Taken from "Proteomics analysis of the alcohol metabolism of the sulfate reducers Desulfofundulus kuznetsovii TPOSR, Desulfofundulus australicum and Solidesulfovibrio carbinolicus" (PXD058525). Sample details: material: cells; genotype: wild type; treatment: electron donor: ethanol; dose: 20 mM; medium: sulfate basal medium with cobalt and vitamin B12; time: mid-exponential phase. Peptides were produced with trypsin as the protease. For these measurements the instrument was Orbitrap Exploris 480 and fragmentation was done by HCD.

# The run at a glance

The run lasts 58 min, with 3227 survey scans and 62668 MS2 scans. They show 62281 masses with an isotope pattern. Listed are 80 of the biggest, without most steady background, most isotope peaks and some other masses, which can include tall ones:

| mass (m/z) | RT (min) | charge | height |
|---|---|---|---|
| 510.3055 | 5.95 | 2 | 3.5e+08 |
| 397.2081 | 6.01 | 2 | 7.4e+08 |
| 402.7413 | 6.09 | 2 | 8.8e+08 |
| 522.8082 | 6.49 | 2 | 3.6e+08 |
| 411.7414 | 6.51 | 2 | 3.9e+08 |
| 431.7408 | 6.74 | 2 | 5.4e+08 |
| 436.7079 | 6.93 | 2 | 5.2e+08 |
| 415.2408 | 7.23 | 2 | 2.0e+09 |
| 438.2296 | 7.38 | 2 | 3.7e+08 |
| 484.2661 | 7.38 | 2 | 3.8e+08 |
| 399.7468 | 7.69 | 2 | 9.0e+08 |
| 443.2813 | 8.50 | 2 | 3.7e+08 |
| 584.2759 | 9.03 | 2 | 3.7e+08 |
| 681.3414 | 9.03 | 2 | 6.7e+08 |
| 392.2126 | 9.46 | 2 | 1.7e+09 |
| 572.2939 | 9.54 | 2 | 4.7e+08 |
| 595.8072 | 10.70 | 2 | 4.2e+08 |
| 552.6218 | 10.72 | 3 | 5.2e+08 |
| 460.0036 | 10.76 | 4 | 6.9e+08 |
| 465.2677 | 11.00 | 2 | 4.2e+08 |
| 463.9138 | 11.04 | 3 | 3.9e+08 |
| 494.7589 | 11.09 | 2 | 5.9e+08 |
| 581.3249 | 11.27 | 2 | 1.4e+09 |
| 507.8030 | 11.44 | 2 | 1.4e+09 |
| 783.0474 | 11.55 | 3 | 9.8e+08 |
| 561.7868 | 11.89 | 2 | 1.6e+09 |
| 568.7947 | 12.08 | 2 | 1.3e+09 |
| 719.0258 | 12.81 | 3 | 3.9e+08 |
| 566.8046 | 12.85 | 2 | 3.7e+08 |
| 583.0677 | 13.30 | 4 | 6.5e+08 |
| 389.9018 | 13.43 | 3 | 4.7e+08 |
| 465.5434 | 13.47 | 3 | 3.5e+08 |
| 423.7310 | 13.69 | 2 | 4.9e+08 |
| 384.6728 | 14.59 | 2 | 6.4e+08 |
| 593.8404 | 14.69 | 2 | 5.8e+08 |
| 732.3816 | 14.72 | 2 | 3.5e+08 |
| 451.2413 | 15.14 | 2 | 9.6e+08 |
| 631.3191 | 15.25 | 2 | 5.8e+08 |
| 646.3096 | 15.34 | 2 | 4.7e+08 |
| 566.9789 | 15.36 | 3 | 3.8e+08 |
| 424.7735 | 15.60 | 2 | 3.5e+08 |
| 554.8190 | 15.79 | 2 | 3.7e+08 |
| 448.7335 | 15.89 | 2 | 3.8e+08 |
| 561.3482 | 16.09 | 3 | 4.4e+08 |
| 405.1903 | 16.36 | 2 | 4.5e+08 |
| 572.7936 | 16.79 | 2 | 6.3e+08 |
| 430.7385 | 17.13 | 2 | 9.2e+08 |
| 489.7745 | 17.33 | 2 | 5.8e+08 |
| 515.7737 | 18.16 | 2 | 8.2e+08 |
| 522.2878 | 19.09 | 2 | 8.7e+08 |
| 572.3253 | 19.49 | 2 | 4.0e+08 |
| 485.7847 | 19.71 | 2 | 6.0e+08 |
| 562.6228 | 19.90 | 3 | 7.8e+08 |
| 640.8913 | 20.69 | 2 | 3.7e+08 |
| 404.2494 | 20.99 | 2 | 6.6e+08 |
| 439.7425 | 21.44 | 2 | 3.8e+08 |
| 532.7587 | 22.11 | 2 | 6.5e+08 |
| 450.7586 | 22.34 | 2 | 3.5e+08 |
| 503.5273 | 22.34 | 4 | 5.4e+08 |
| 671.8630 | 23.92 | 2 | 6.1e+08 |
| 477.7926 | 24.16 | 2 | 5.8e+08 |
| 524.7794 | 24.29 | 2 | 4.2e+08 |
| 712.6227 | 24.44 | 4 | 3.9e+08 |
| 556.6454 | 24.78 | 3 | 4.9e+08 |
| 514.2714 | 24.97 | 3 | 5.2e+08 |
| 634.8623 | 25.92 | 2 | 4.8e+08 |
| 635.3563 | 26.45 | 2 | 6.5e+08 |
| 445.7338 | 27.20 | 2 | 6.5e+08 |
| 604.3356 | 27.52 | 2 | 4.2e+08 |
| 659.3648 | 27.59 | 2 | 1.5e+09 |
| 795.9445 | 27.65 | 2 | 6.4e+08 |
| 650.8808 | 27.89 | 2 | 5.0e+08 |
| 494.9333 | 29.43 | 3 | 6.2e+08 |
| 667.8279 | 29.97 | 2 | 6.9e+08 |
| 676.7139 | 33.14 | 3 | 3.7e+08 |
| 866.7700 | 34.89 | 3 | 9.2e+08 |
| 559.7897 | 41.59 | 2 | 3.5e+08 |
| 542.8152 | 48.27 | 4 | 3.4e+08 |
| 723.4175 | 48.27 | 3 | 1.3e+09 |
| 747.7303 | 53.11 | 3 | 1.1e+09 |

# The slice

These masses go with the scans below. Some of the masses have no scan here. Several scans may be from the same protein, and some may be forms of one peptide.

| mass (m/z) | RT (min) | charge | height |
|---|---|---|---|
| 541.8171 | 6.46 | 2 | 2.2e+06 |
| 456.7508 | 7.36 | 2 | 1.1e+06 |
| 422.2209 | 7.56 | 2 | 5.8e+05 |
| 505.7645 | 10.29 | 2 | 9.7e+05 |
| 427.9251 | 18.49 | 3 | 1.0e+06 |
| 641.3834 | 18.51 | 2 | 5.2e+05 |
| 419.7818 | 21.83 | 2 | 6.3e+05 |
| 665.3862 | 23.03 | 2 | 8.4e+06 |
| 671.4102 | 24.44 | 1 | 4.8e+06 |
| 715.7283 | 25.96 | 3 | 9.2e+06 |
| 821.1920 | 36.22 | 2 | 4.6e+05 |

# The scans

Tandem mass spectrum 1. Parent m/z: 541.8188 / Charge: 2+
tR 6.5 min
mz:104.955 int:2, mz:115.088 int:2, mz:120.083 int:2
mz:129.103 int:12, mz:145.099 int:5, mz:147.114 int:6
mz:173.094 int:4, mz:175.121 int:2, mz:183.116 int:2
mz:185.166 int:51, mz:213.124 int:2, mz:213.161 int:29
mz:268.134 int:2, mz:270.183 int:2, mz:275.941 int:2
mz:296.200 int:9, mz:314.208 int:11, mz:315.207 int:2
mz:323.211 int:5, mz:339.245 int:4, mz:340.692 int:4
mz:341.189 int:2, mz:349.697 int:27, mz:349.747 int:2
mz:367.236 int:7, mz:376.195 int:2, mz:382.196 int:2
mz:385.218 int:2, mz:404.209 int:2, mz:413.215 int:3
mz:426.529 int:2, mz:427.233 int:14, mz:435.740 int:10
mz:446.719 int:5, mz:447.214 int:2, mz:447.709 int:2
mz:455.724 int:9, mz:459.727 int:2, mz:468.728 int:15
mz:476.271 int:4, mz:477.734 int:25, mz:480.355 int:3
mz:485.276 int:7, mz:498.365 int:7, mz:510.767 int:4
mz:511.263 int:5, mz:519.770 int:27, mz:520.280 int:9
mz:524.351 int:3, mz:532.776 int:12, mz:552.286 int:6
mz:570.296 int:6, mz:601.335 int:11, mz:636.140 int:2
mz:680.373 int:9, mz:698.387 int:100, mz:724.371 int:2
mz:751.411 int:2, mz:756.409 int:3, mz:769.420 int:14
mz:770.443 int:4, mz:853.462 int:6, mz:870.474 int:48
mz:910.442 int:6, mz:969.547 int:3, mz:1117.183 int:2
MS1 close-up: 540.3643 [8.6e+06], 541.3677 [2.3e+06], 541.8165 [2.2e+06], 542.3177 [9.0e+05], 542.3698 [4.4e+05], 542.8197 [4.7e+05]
Assignment: LVTAPPKNDK [99%]
From: AAA domain-containing protein (C3Y92_09495, A0A4P6HJQ3, Solidesulfovibrio carbinolicus)
What each peak is: 698.387 (y6), 185.166 (a2), 870.474 (y8), 213.161 (b2), 349.697 (y6²⁺), 769.420 (y7), 427.233 (y8-NH3²⁺), 129.103 (y1-H2O), 601.335 (y5), 314.208 (b3), 435.740 (y8²⁺), 296.200 (b3-H2O), 680.373 (y6-H2O), 367.236 (b4-H2O), 485.276 (y9²⁺), 147.114 (y1), 323.211 (int. PPK), 145.099 (int. TA-CO), 340.692 (y6-H2O²⁺), 476.271 (y9-H2O²⁺), 173.094 (int. TA), 969.547 (y9), 751.411 (y7-H2O), 385.218 (y7²⁺), 341.189 (y6-NH3²⁺)

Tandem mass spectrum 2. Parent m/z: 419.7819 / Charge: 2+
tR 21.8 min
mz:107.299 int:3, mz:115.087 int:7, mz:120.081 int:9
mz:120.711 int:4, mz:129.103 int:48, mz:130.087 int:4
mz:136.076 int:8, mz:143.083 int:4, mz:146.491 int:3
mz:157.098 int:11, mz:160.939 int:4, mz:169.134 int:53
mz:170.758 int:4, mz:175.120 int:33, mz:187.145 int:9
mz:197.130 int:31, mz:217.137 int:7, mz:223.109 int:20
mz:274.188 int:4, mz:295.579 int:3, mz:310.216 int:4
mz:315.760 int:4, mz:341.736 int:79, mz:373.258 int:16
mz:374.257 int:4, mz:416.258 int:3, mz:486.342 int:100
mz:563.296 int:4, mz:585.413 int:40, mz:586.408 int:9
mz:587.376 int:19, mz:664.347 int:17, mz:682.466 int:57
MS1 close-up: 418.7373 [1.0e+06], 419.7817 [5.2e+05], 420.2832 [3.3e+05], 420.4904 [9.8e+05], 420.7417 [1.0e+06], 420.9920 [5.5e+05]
Assignment: GVPVIVVR [99%]
From: AAA domain-containing protein (C3Y92_09495, A0A4P6HJQ3, Solidesulfovibrio carbinolicus)
What each peak is: 486.342 (y4), 341.736 (y6²⁺), 682.466 (y6), 169.134 (int. VP-CO), 129.103 (a2), 585.413 (y5), 175.120 (y1), 197.130 (int. VP), 373.258 (y3), 157.098 (b2), 310.216 (int. PVI), 274.188 (y2)

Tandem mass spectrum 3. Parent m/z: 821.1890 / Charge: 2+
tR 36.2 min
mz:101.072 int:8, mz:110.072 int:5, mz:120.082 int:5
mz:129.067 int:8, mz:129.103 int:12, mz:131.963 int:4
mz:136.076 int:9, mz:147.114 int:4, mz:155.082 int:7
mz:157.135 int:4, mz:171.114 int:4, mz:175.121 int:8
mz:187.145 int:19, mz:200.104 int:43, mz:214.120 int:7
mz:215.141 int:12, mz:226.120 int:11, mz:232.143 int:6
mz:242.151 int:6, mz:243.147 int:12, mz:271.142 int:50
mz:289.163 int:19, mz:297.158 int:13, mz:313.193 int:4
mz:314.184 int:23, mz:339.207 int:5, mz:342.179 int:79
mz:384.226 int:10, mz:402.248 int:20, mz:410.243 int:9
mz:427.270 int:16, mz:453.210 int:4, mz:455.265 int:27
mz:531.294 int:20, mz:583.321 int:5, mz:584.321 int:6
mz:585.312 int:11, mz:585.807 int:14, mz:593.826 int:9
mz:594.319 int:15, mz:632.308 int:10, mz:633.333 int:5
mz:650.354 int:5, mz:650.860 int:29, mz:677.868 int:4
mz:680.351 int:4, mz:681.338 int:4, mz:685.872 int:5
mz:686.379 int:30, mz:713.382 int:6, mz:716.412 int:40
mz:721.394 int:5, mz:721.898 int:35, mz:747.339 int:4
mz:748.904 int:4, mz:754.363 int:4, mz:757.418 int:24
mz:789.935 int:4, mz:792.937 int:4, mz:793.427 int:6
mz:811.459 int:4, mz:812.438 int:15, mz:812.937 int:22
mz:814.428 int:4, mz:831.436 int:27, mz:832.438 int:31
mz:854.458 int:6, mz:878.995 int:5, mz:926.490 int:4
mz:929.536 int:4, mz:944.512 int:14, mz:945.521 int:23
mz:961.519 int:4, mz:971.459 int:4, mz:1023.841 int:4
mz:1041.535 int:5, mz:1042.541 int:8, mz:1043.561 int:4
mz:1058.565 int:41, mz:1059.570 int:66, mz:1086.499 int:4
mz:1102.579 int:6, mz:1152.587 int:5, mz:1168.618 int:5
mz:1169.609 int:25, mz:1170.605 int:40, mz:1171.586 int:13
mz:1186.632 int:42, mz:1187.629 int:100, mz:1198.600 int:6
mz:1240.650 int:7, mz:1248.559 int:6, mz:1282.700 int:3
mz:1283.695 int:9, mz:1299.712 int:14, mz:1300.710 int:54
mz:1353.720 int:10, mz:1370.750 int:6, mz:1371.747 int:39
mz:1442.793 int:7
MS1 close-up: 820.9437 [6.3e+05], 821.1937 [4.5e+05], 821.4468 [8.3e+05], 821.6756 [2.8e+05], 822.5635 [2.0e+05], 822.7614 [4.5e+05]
Assignment: none found

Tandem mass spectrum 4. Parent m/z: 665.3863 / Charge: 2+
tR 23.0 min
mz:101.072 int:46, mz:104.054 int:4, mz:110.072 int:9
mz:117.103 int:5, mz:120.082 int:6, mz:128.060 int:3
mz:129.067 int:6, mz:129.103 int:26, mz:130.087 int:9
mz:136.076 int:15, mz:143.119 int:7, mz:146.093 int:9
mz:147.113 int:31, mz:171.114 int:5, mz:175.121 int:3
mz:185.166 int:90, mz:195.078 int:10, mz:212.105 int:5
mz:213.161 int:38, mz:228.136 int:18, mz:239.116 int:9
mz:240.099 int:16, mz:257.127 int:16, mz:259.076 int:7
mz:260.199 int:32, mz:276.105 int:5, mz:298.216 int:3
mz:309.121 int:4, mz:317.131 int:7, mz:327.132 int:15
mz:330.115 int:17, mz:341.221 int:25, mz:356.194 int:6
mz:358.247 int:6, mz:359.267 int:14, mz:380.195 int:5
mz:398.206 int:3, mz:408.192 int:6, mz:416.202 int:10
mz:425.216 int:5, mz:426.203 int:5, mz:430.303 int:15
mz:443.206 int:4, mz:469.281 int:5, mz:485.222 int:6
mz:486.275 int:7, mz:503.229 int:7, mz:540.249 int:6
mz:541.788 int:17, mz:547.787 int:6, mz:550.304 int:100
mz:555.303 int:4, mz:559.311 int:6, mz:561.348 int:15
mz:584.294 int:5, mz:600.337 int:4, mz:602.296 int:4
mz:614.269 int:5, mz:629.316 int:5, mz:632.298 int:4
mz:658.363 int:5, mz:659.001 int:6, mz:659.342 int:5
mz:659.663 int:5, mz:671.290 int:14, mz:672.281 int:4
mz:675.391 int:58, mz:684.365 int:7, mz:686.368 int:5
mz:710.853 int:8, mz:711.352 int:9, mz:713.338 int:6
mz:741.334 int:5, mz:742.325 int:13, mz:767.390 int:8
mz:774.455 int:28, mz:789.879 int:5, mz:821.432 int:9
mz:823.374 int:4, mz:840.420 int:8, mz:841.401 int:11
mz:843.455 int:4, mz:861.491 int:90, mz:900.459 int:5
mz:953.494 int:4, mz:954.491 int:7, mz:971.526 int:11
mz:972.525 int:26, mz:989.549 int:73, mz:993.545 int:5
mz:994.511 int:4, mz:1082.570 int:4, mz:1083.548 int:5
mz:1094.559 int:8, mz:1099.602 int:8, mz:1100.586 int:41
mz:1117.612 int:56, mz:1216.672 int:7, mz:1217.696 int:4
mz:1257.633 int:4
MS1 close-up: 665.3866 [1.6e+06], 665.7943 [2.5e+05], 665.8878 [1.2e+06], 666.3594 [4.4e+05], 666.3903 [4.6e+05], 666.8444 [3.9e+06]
Assignment: IVQQSVNMAVLK [99%]
From: AAA domain-containing protein (C3Y92_09495, A0A4P6HJQ3, Solidesulfovibrio carbinolicus)
What each peak is: 550.304 (y10-H2O²⁺), 185.166 (a2), 861.491 (y8), 989.549 (y9), 675.391 (y6), 1117.612 (y10), 101.072 (immonium Q), 1100.586 (y10-NH3), 213.161 (b2), 260.199 (y2), 147.113 (y1), 774.455 (y7), 972.525 (y9-NH3), 129.103 (y1-H2O), 341.221 (b3), 228.136 (int. VQ), 257.127 (int. QQ), 561.348 (y5), 430.303 (y4), 359.267 (y3), 971.526 (y9-H2O), 416.202 (int. VNMA), 130.087 (y1-NH3), 1099.602 (y10-H2O), 143.119 (int. AV-CO), 486.275 (y9-H2O²⁺), 317.131 (int. NMA), 1216.672 (y11), 954.491 (b9-NH3), 559.311 (y10²⁺), 356.194 (int. VQQ), 658.363 (y6-NH3), 469.281 (b4), 900.459 (b8), 171.114 (int. AV), 104.054 (immonium M), 953.494 (b9-H2O), 600.337 (y11-NH3²⁺)

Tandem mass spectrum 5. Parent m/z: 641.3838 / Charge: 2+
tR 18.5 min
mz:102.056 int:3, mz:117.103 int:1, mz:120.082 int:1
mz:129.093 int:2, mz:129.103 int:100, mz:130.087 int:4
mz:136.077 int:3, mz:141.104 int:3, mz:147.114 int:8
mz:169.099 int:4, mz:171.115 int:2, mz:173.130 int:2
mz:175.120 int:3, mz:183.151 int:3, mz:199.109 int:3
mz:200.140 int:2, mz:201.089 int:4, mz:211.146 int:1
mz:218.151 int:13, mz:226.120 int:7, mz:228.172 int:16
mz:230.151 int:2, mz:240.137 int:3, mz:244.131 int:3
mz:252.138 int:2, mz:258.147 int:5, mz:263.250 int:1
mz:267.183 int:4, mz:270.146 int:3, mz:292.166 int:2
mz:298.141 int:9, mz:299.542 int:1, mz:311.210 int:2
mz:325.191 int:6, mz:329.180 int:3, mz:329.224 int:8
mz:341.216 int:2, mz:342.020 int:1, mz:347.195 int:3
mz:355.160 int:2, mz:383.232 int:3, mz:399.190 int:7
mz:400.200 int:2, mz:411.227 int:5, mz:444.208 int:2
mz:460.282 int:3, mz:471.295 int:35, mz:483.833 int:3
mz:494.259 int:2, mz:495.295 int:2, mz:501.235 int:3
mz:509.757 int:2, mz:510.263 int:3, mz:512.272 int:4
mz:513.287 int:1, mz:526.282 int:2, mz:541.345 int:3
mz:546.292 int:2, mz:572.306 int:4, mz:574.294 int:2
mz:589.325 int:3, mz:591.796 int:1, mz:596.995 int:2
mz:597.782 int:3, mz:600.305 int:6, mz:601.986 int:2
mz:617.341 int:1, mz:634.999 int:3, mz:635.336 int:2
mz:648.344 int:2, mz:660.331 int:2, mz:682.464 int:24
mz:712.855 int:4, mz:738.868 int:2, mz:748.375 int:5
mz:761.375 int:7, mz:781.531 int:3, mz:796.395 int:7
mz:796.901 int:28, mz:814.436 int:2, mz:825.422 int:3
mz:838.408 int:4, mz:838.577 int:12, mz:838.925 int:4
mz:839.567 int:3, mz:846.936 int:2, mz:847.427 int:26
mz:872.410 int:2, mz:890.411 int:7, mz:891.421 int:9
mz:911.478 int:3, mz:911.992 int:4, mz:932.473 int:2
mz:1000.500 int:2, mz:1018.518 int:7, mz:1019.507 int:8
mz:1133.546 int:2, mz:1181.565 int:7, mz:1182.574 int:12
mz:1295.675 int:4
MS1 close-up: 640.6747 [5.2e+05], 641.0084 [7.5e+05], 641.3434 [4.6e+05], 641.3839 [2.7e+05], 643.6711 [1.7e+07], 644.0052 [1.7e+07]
Relative to scan 2, this peptide measures about 443.20 Da heavier. Shared peaks include scan 2's y1 and y6. Shifted by that mass: that scan's b2 to 600.305 (b6 here).
Assignment: AEDKGVPVIVVR [90%]
From: AAA domain-containing protein (C3Y92_09495, A0A4P6HJQ3, Solidesulfovibrio carbinolicus)
What each peak is: 682.464 (y6), 600.305 (b6), 201.089 (b2), 572.306 (a6), 781.531 (y7), 483.833 (y9²⁺), 175.120 (y1), 102.056 (immonium E), 541.345 (y10²⁺), 501.235 (b5), 444.208 (b4)
Further peaks fit a co-eluting peptide: VKTPAEIYKEGDEIEAK, charge 3, m/z 640.67; its peaks: 147.114 (y1), 218.151 (y2), 228.172 (b2), 329.224 (b3), 347.195 (y3), 460.282 (y4), 589.325 (y5), 761.375 (y7), 890.411 (y8), 1018.518 (y9)

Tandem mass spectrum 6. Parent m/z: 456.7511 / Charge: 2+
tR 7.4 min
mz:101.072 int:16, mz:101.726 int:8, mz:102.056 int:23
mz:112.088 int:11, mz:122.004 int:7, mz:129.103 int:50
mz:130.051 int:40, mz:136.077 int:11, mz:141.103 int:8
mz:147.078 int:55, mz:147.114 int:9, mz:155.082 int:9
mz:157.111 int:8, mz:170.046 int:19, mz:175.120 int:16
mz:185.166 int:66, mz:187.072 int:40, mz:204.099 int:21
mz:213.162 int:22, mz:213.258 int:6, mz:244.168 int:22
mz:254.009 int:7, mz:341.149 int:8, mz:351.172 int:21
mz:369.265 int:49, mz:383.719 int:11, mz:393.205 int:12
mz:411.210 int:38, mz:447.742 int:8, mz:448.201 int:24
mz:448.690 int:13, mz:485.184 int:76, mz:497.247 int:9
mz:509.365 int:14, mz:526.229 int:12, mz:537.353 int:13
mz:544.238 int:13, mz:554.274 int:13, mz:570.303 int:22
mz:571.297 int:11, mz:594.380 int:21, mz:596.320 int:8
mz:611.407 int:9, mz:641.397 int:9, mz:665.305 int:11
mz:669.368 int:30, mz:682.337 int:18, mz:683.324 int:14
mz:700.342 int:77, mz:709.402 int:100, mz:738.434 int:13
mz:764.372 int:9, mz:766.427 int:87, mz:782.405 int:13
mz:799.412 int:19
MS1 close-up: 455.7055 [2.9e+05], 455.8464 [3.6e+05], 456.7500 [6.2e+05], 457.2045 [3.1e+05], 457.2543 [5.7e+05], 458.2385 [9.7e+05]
Assignment: LVRPAGDGQ [99%]
From: Multidrug-efflux transporter (C3Y92_16935, A0A4P6HNK3, Solidesulfovibrio carbinolicus)
What each peak is: 709.402 (b7), 766.427 (b8), 700.342 (y7), 185.166 (a2), 147.078 (y1), 369.265 (b3), 130.051 (y1-NH3), 187.072 (y2-NH3), 213.162 (b2), 204.099 (y2), 594.380 (b6), 799.412 (y8), 682.337 (y7-H2O), 101.072 (immonium Q), 683.324 (y7-NH3), 544.238 (y6), 537.353 (b5), 738.434 (a8), 526.229 (y6-H2O), 112.088 (immonium R-NH3), 383.719 (b8²⁺), 341.149 (int. PAGD), 447.742 (prec-H2O²⁺)

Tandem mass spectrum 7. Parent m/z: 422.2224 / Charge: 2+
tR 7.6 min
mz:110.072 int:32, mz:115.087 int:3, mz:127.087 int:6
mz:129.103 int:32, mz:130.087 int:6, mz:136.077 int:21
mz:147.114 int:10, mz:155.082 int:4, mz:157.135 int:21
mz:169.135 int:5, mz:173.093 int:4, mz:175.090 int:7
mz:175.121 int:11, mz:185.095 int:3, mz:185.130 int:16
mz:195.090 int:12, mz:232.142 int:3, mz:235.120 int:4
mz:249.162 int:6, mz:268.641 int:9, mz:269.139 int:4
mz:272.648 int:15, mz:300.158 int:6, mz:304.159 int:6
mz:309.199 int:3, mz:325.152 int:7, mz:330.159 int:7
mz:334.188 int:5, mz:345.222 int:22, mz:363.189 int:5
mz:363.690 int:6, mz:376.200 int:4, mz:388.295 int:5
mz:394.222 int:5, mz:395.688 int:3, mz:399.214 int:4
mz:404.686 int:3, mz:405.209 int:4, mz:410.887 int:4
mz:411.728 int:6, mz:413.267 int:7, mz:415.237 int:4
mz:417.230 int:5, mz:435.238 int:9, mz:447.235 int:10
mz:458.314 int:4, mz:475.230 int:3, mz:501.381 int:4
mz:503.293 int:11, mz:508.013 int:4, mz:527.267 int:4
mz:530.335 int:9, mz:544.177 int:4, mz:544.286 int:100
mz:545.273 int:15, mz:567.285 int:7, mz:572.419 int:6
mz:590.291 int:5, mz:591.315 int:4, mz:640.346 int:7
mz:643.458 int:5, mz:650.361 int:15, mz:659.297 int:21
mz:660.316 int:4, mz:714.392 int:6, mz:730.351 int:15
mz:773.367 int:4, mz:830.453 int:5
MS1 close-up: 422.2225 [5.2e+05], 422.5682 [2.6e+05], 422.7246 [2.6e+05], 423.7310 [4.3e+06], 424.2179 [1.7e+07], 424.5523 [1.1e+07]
Assignment: LADPANSR [98%]
From: Sodium/proton antiporter NhaB (C3Y92_03235, A0A4P6HH51, Solidesulfovibrio carbinolicus)
What each peak is: 544.286 (y5), 157.135 (a2), 185.130 (b2), 272.648 (y5²⁺), 730.351 (y7), 175.121 (y1), 447.235 (y4), 330.159 (y6²⁺), 300.158 (b3), 376.200 (y3), 527.267 (y5-NH3)

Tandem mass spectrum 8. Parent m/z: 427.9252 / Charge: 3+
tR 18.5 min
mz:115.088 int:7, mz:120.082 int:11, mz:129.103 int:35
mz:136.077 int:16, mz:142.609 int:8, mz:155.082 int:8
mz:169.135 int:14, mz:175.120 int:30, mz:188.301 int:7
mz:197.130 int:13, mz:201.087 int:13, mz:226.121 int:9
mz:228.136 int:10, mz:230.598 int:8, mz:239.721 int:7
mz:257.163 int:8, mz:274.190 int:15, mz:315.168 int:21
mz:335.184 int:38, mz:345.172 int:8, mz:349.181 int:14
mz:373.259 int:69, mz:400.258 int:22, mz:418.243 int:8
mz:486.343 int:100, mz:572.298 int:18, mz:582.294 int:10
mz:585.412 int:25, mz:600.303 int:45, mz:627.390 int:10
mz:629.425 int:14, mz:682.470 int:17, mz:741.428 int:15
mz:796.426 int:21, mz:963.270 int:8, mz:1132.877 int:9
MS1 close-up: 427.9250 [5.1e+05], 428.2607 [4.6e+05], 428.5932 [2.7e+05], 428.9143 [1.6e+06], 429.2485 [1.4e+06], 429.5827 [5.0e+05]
Same neutral mass as scan 5, at another charge and at about the same time. Shared peaks include that scan's b2, b6, y1 and y6.
Assignment: AEDKGVPVIVVR [99%]
From: AAA domain-containing protein (C3Y92_09495, A0A4P6HJQ3, Solidesulfovibrio carbinolicus)
What each peak is: 486.343 (y4), 373.259 (y3), 600.303 (b6), 175.120 (y1), 585.412 (y5), 796.426 (b8), 682.470 (y6), 274.190 (y2), 169.135 (int. VP-CO), 349.181 (b7²⁺), 197.130 (int. VP), 201.087 (b2), 582.294 (b6-H2O), 257.163 (y2-NH3)

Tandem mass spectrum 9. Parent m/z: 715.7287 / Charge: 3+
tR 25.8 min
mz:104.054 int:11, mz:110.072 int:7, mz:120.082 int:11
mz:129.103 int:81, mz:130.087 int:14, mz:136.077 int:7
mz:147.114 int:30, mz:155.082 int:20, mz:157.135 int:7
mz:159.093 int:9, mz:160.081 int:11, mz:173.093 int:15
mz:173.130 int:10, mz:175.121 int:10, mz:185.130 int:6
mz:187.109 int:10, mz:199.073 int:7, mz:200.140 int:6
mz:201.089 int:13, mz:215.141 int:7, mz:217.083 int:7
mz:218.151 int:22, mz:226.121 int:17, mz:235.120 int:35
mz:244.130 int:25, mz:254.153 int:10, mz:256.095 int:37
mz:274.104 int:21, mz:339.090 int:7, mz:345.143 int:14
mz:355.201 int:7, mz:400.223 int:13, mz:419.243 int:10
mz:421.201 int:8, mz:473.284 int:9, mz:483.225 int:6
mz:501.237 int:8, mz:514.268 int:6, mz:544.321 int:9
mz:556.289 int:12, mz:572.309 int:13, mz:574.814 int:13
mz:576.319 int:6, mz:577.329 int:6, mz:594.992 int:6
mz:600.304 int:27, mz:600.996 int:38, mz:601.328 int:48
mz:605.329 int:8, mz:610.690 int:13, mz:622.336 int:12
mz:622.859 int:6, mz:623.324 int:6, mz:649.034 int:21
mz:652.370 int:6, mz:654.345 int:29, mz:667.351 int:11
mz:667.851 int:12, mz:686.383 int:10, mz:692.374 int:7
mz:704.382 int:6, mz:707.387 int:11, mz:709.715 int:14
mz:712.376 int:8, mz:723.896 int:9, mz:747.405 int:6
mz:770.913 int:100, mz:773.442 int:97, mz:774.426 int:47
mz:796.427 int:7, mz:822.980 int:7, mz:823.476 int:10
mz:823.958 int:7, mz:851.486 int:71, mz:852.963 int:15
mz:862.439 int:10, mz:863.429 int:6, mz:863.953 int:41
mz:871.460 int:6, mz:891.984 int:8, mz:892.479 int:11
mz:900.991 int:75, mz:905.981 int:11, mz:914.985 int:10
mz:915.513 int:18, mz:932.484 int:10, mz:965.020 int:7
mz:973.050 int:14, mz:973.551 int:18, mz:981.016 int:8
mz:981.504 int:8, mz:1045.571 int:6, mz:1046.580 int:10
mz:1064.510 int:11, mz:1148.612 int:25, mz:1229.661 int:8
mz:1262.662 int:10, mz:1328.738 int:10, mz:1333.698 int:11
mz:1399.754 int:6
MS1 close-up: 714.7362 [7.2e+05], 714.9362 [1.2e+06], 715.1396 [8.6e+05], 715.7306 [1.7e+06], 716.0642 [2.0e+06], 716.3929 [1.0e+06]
Against scan 8, the neutral mass is about 863.41 Da heavier. The peaks in common include scan 8's b2, b6 and b8.
Assignment: AEDKGVPVIVVRDDTFSVAK [99%]
From: AAA domain-containing protein (C3Y92_09495, A0A4P6HJQ3, Solidesulfovibrio carbinolicus)
What each peak is: 773.442 (y14²⁺), 129.103 (y1-H2O), 851.486 (y16²⁺), 147.114 (y1), 600.304 (b6), 218.151 (y2), 649.034 (y18³⁺), 973.551 (y18²⁺ iso1), 173.093 (a2), 973.050 (y18²⁺), 130.087 (y1-NH3), 610.690 (y17³⁺), 201.089 (b2), 400.223 (int. DKGV), 572.309 (a6), 120.082 (immonium F), 892.479 (b9-NH3), 905.981 (b17-H2O²⁺), 823.476 (y15²⁺ iso1), 914.985 (b17²⁺), 254.153 (int. GVP), 501.237 (b5), 796.427 (b8), 822.980 (y15²⁺), 747.405 (b14²⁺), 200.140 (y2-H2O), 483.225 (b5-H2O), 652.370 (y6), 871.460 (b16²⁺)

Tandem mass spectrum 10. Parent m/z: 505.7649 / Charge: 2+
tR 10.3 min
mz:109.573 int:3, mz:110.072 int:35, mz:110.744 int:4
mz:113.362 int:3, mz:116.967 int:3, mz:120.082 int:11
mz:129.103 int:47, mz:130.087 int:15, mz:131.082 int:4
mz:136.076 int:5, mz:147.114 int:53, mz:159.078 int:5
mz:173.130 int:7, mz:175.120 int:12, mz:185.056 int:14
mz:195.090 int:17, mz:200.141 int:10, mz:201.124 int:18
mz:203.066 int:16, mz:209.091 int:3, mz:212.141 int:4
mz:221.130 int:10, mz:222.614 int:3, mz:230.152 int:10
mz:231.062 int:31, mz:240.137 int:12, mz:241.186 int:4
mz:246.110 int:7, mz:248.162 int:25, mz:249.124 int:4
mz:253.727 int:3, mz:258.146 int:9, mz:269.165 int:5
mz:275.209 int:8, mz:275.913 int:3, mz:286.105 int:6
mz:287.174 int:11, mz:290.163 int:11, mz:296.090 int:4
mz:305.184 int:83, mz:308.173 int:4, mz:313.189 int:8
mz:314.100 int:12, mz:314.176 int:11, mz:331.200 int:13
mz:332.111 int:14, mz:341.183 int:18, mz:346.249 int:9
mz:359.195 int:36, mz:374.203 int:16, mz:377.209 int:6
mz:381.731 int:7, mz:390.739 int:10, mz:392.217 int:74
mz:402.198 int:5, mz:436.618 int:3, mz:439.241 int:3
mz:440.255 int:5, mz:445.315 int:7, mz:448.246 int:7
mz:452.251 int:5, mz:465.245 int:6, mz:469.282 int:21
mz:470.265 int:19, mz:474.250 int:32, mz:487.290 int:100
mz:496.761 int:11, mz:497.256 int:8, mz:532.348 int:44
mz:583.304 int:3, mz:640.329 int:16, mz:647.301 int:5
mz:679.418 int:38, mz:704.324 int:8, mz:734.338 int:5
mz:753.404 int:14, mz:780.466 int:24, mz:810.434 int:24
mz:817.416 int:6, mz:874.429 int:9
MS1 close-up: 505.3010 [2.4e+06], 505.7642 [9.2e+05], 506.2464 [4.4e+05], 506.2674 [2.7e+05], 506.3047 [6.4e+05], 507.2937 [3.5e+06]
Assignment: DDTFSVAKK [99%]
From: AAA domain-containing protein (C3Y92_09495, A0A4P6HJQ3, Solidesulfovibrio carbinolicus)
What each peak is: 147.114 (y1), 129.103 (y1-H2O), 532.348 (y5), 679.418 (y6), 231.062 (b2), 780.466 (y7), 203.066 (a2), 130.087 (y1-NH3), 332.111 (b3), 240.137 (int. SVA-H2O), 314.100 (b3-H2O), 496.761 (prec-H2O²⁺), 120.082 (immonium F), 390.739 (y7²⁺), 346.249 (y3), 258.146 (int. SVA), 275.209 (y2), 497.256 (prec-NH3²⁺), 445.315 (y4), 448.246 (y8²⁺), 381.731 (y7-H2O²⁺), 439.241 (y8-H2O²⁺)

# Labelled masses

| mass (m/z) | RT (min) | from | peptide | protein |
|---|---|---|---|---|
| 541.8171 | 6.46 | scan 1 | LVTAPPKNDK | AAA domain-containing protein (A0A4P6HJQ3) |
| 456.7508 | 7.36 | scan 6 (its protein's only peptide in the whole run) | LVRPAGDGQ | Multidrug-efflux transporter (A0A4P6HNK3) (rests on one peptide) |
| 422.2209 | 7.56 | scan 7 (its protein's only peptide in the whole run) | LADPANSR | Sodium/proton antiporter NhaB (A0A4P6HH51) (rests on one peptide) |
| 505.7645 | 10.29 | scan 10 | DDTFSVAKK | AAA domain-containing protein (A0A4P6HJQ3) |
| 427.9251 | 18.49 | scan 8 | AEDKGVPVIVVR | AAA domain-containing protein (A0A4P6HJQ3) |
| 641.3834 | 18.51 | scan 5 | AEDKGVPVIVVR | AAA domain-containing protein (A0A4P6HJQ3) |
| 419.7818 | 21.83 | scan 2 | GVPVIVVR | AAA domain-containing protein (A0A4P6HJQ3) |
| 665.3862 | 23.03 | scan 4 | IVQQSVNMAVLK | AAA domain-containing protein (A0A4P6HJQ3) |
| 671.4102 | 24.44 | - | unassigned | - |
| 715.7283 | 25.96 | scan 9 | AEDKGVPVIVVRDDTFSVAK | AAA domain-containing protein (A0A4P6HJQ3) |
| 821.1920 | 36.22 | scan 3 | unassigned | - |

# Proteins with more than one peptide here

- Scans 1, 2, 4, 5, 8, 9 and 10: 6 peptides of AAA domain-containing protein (C3Y92_09495, A0A4P6HJQ3, Solidesulfovibrio carbinolicus). These scans cover residues 223-232, 296-316 and 338-349 of its 354 residues.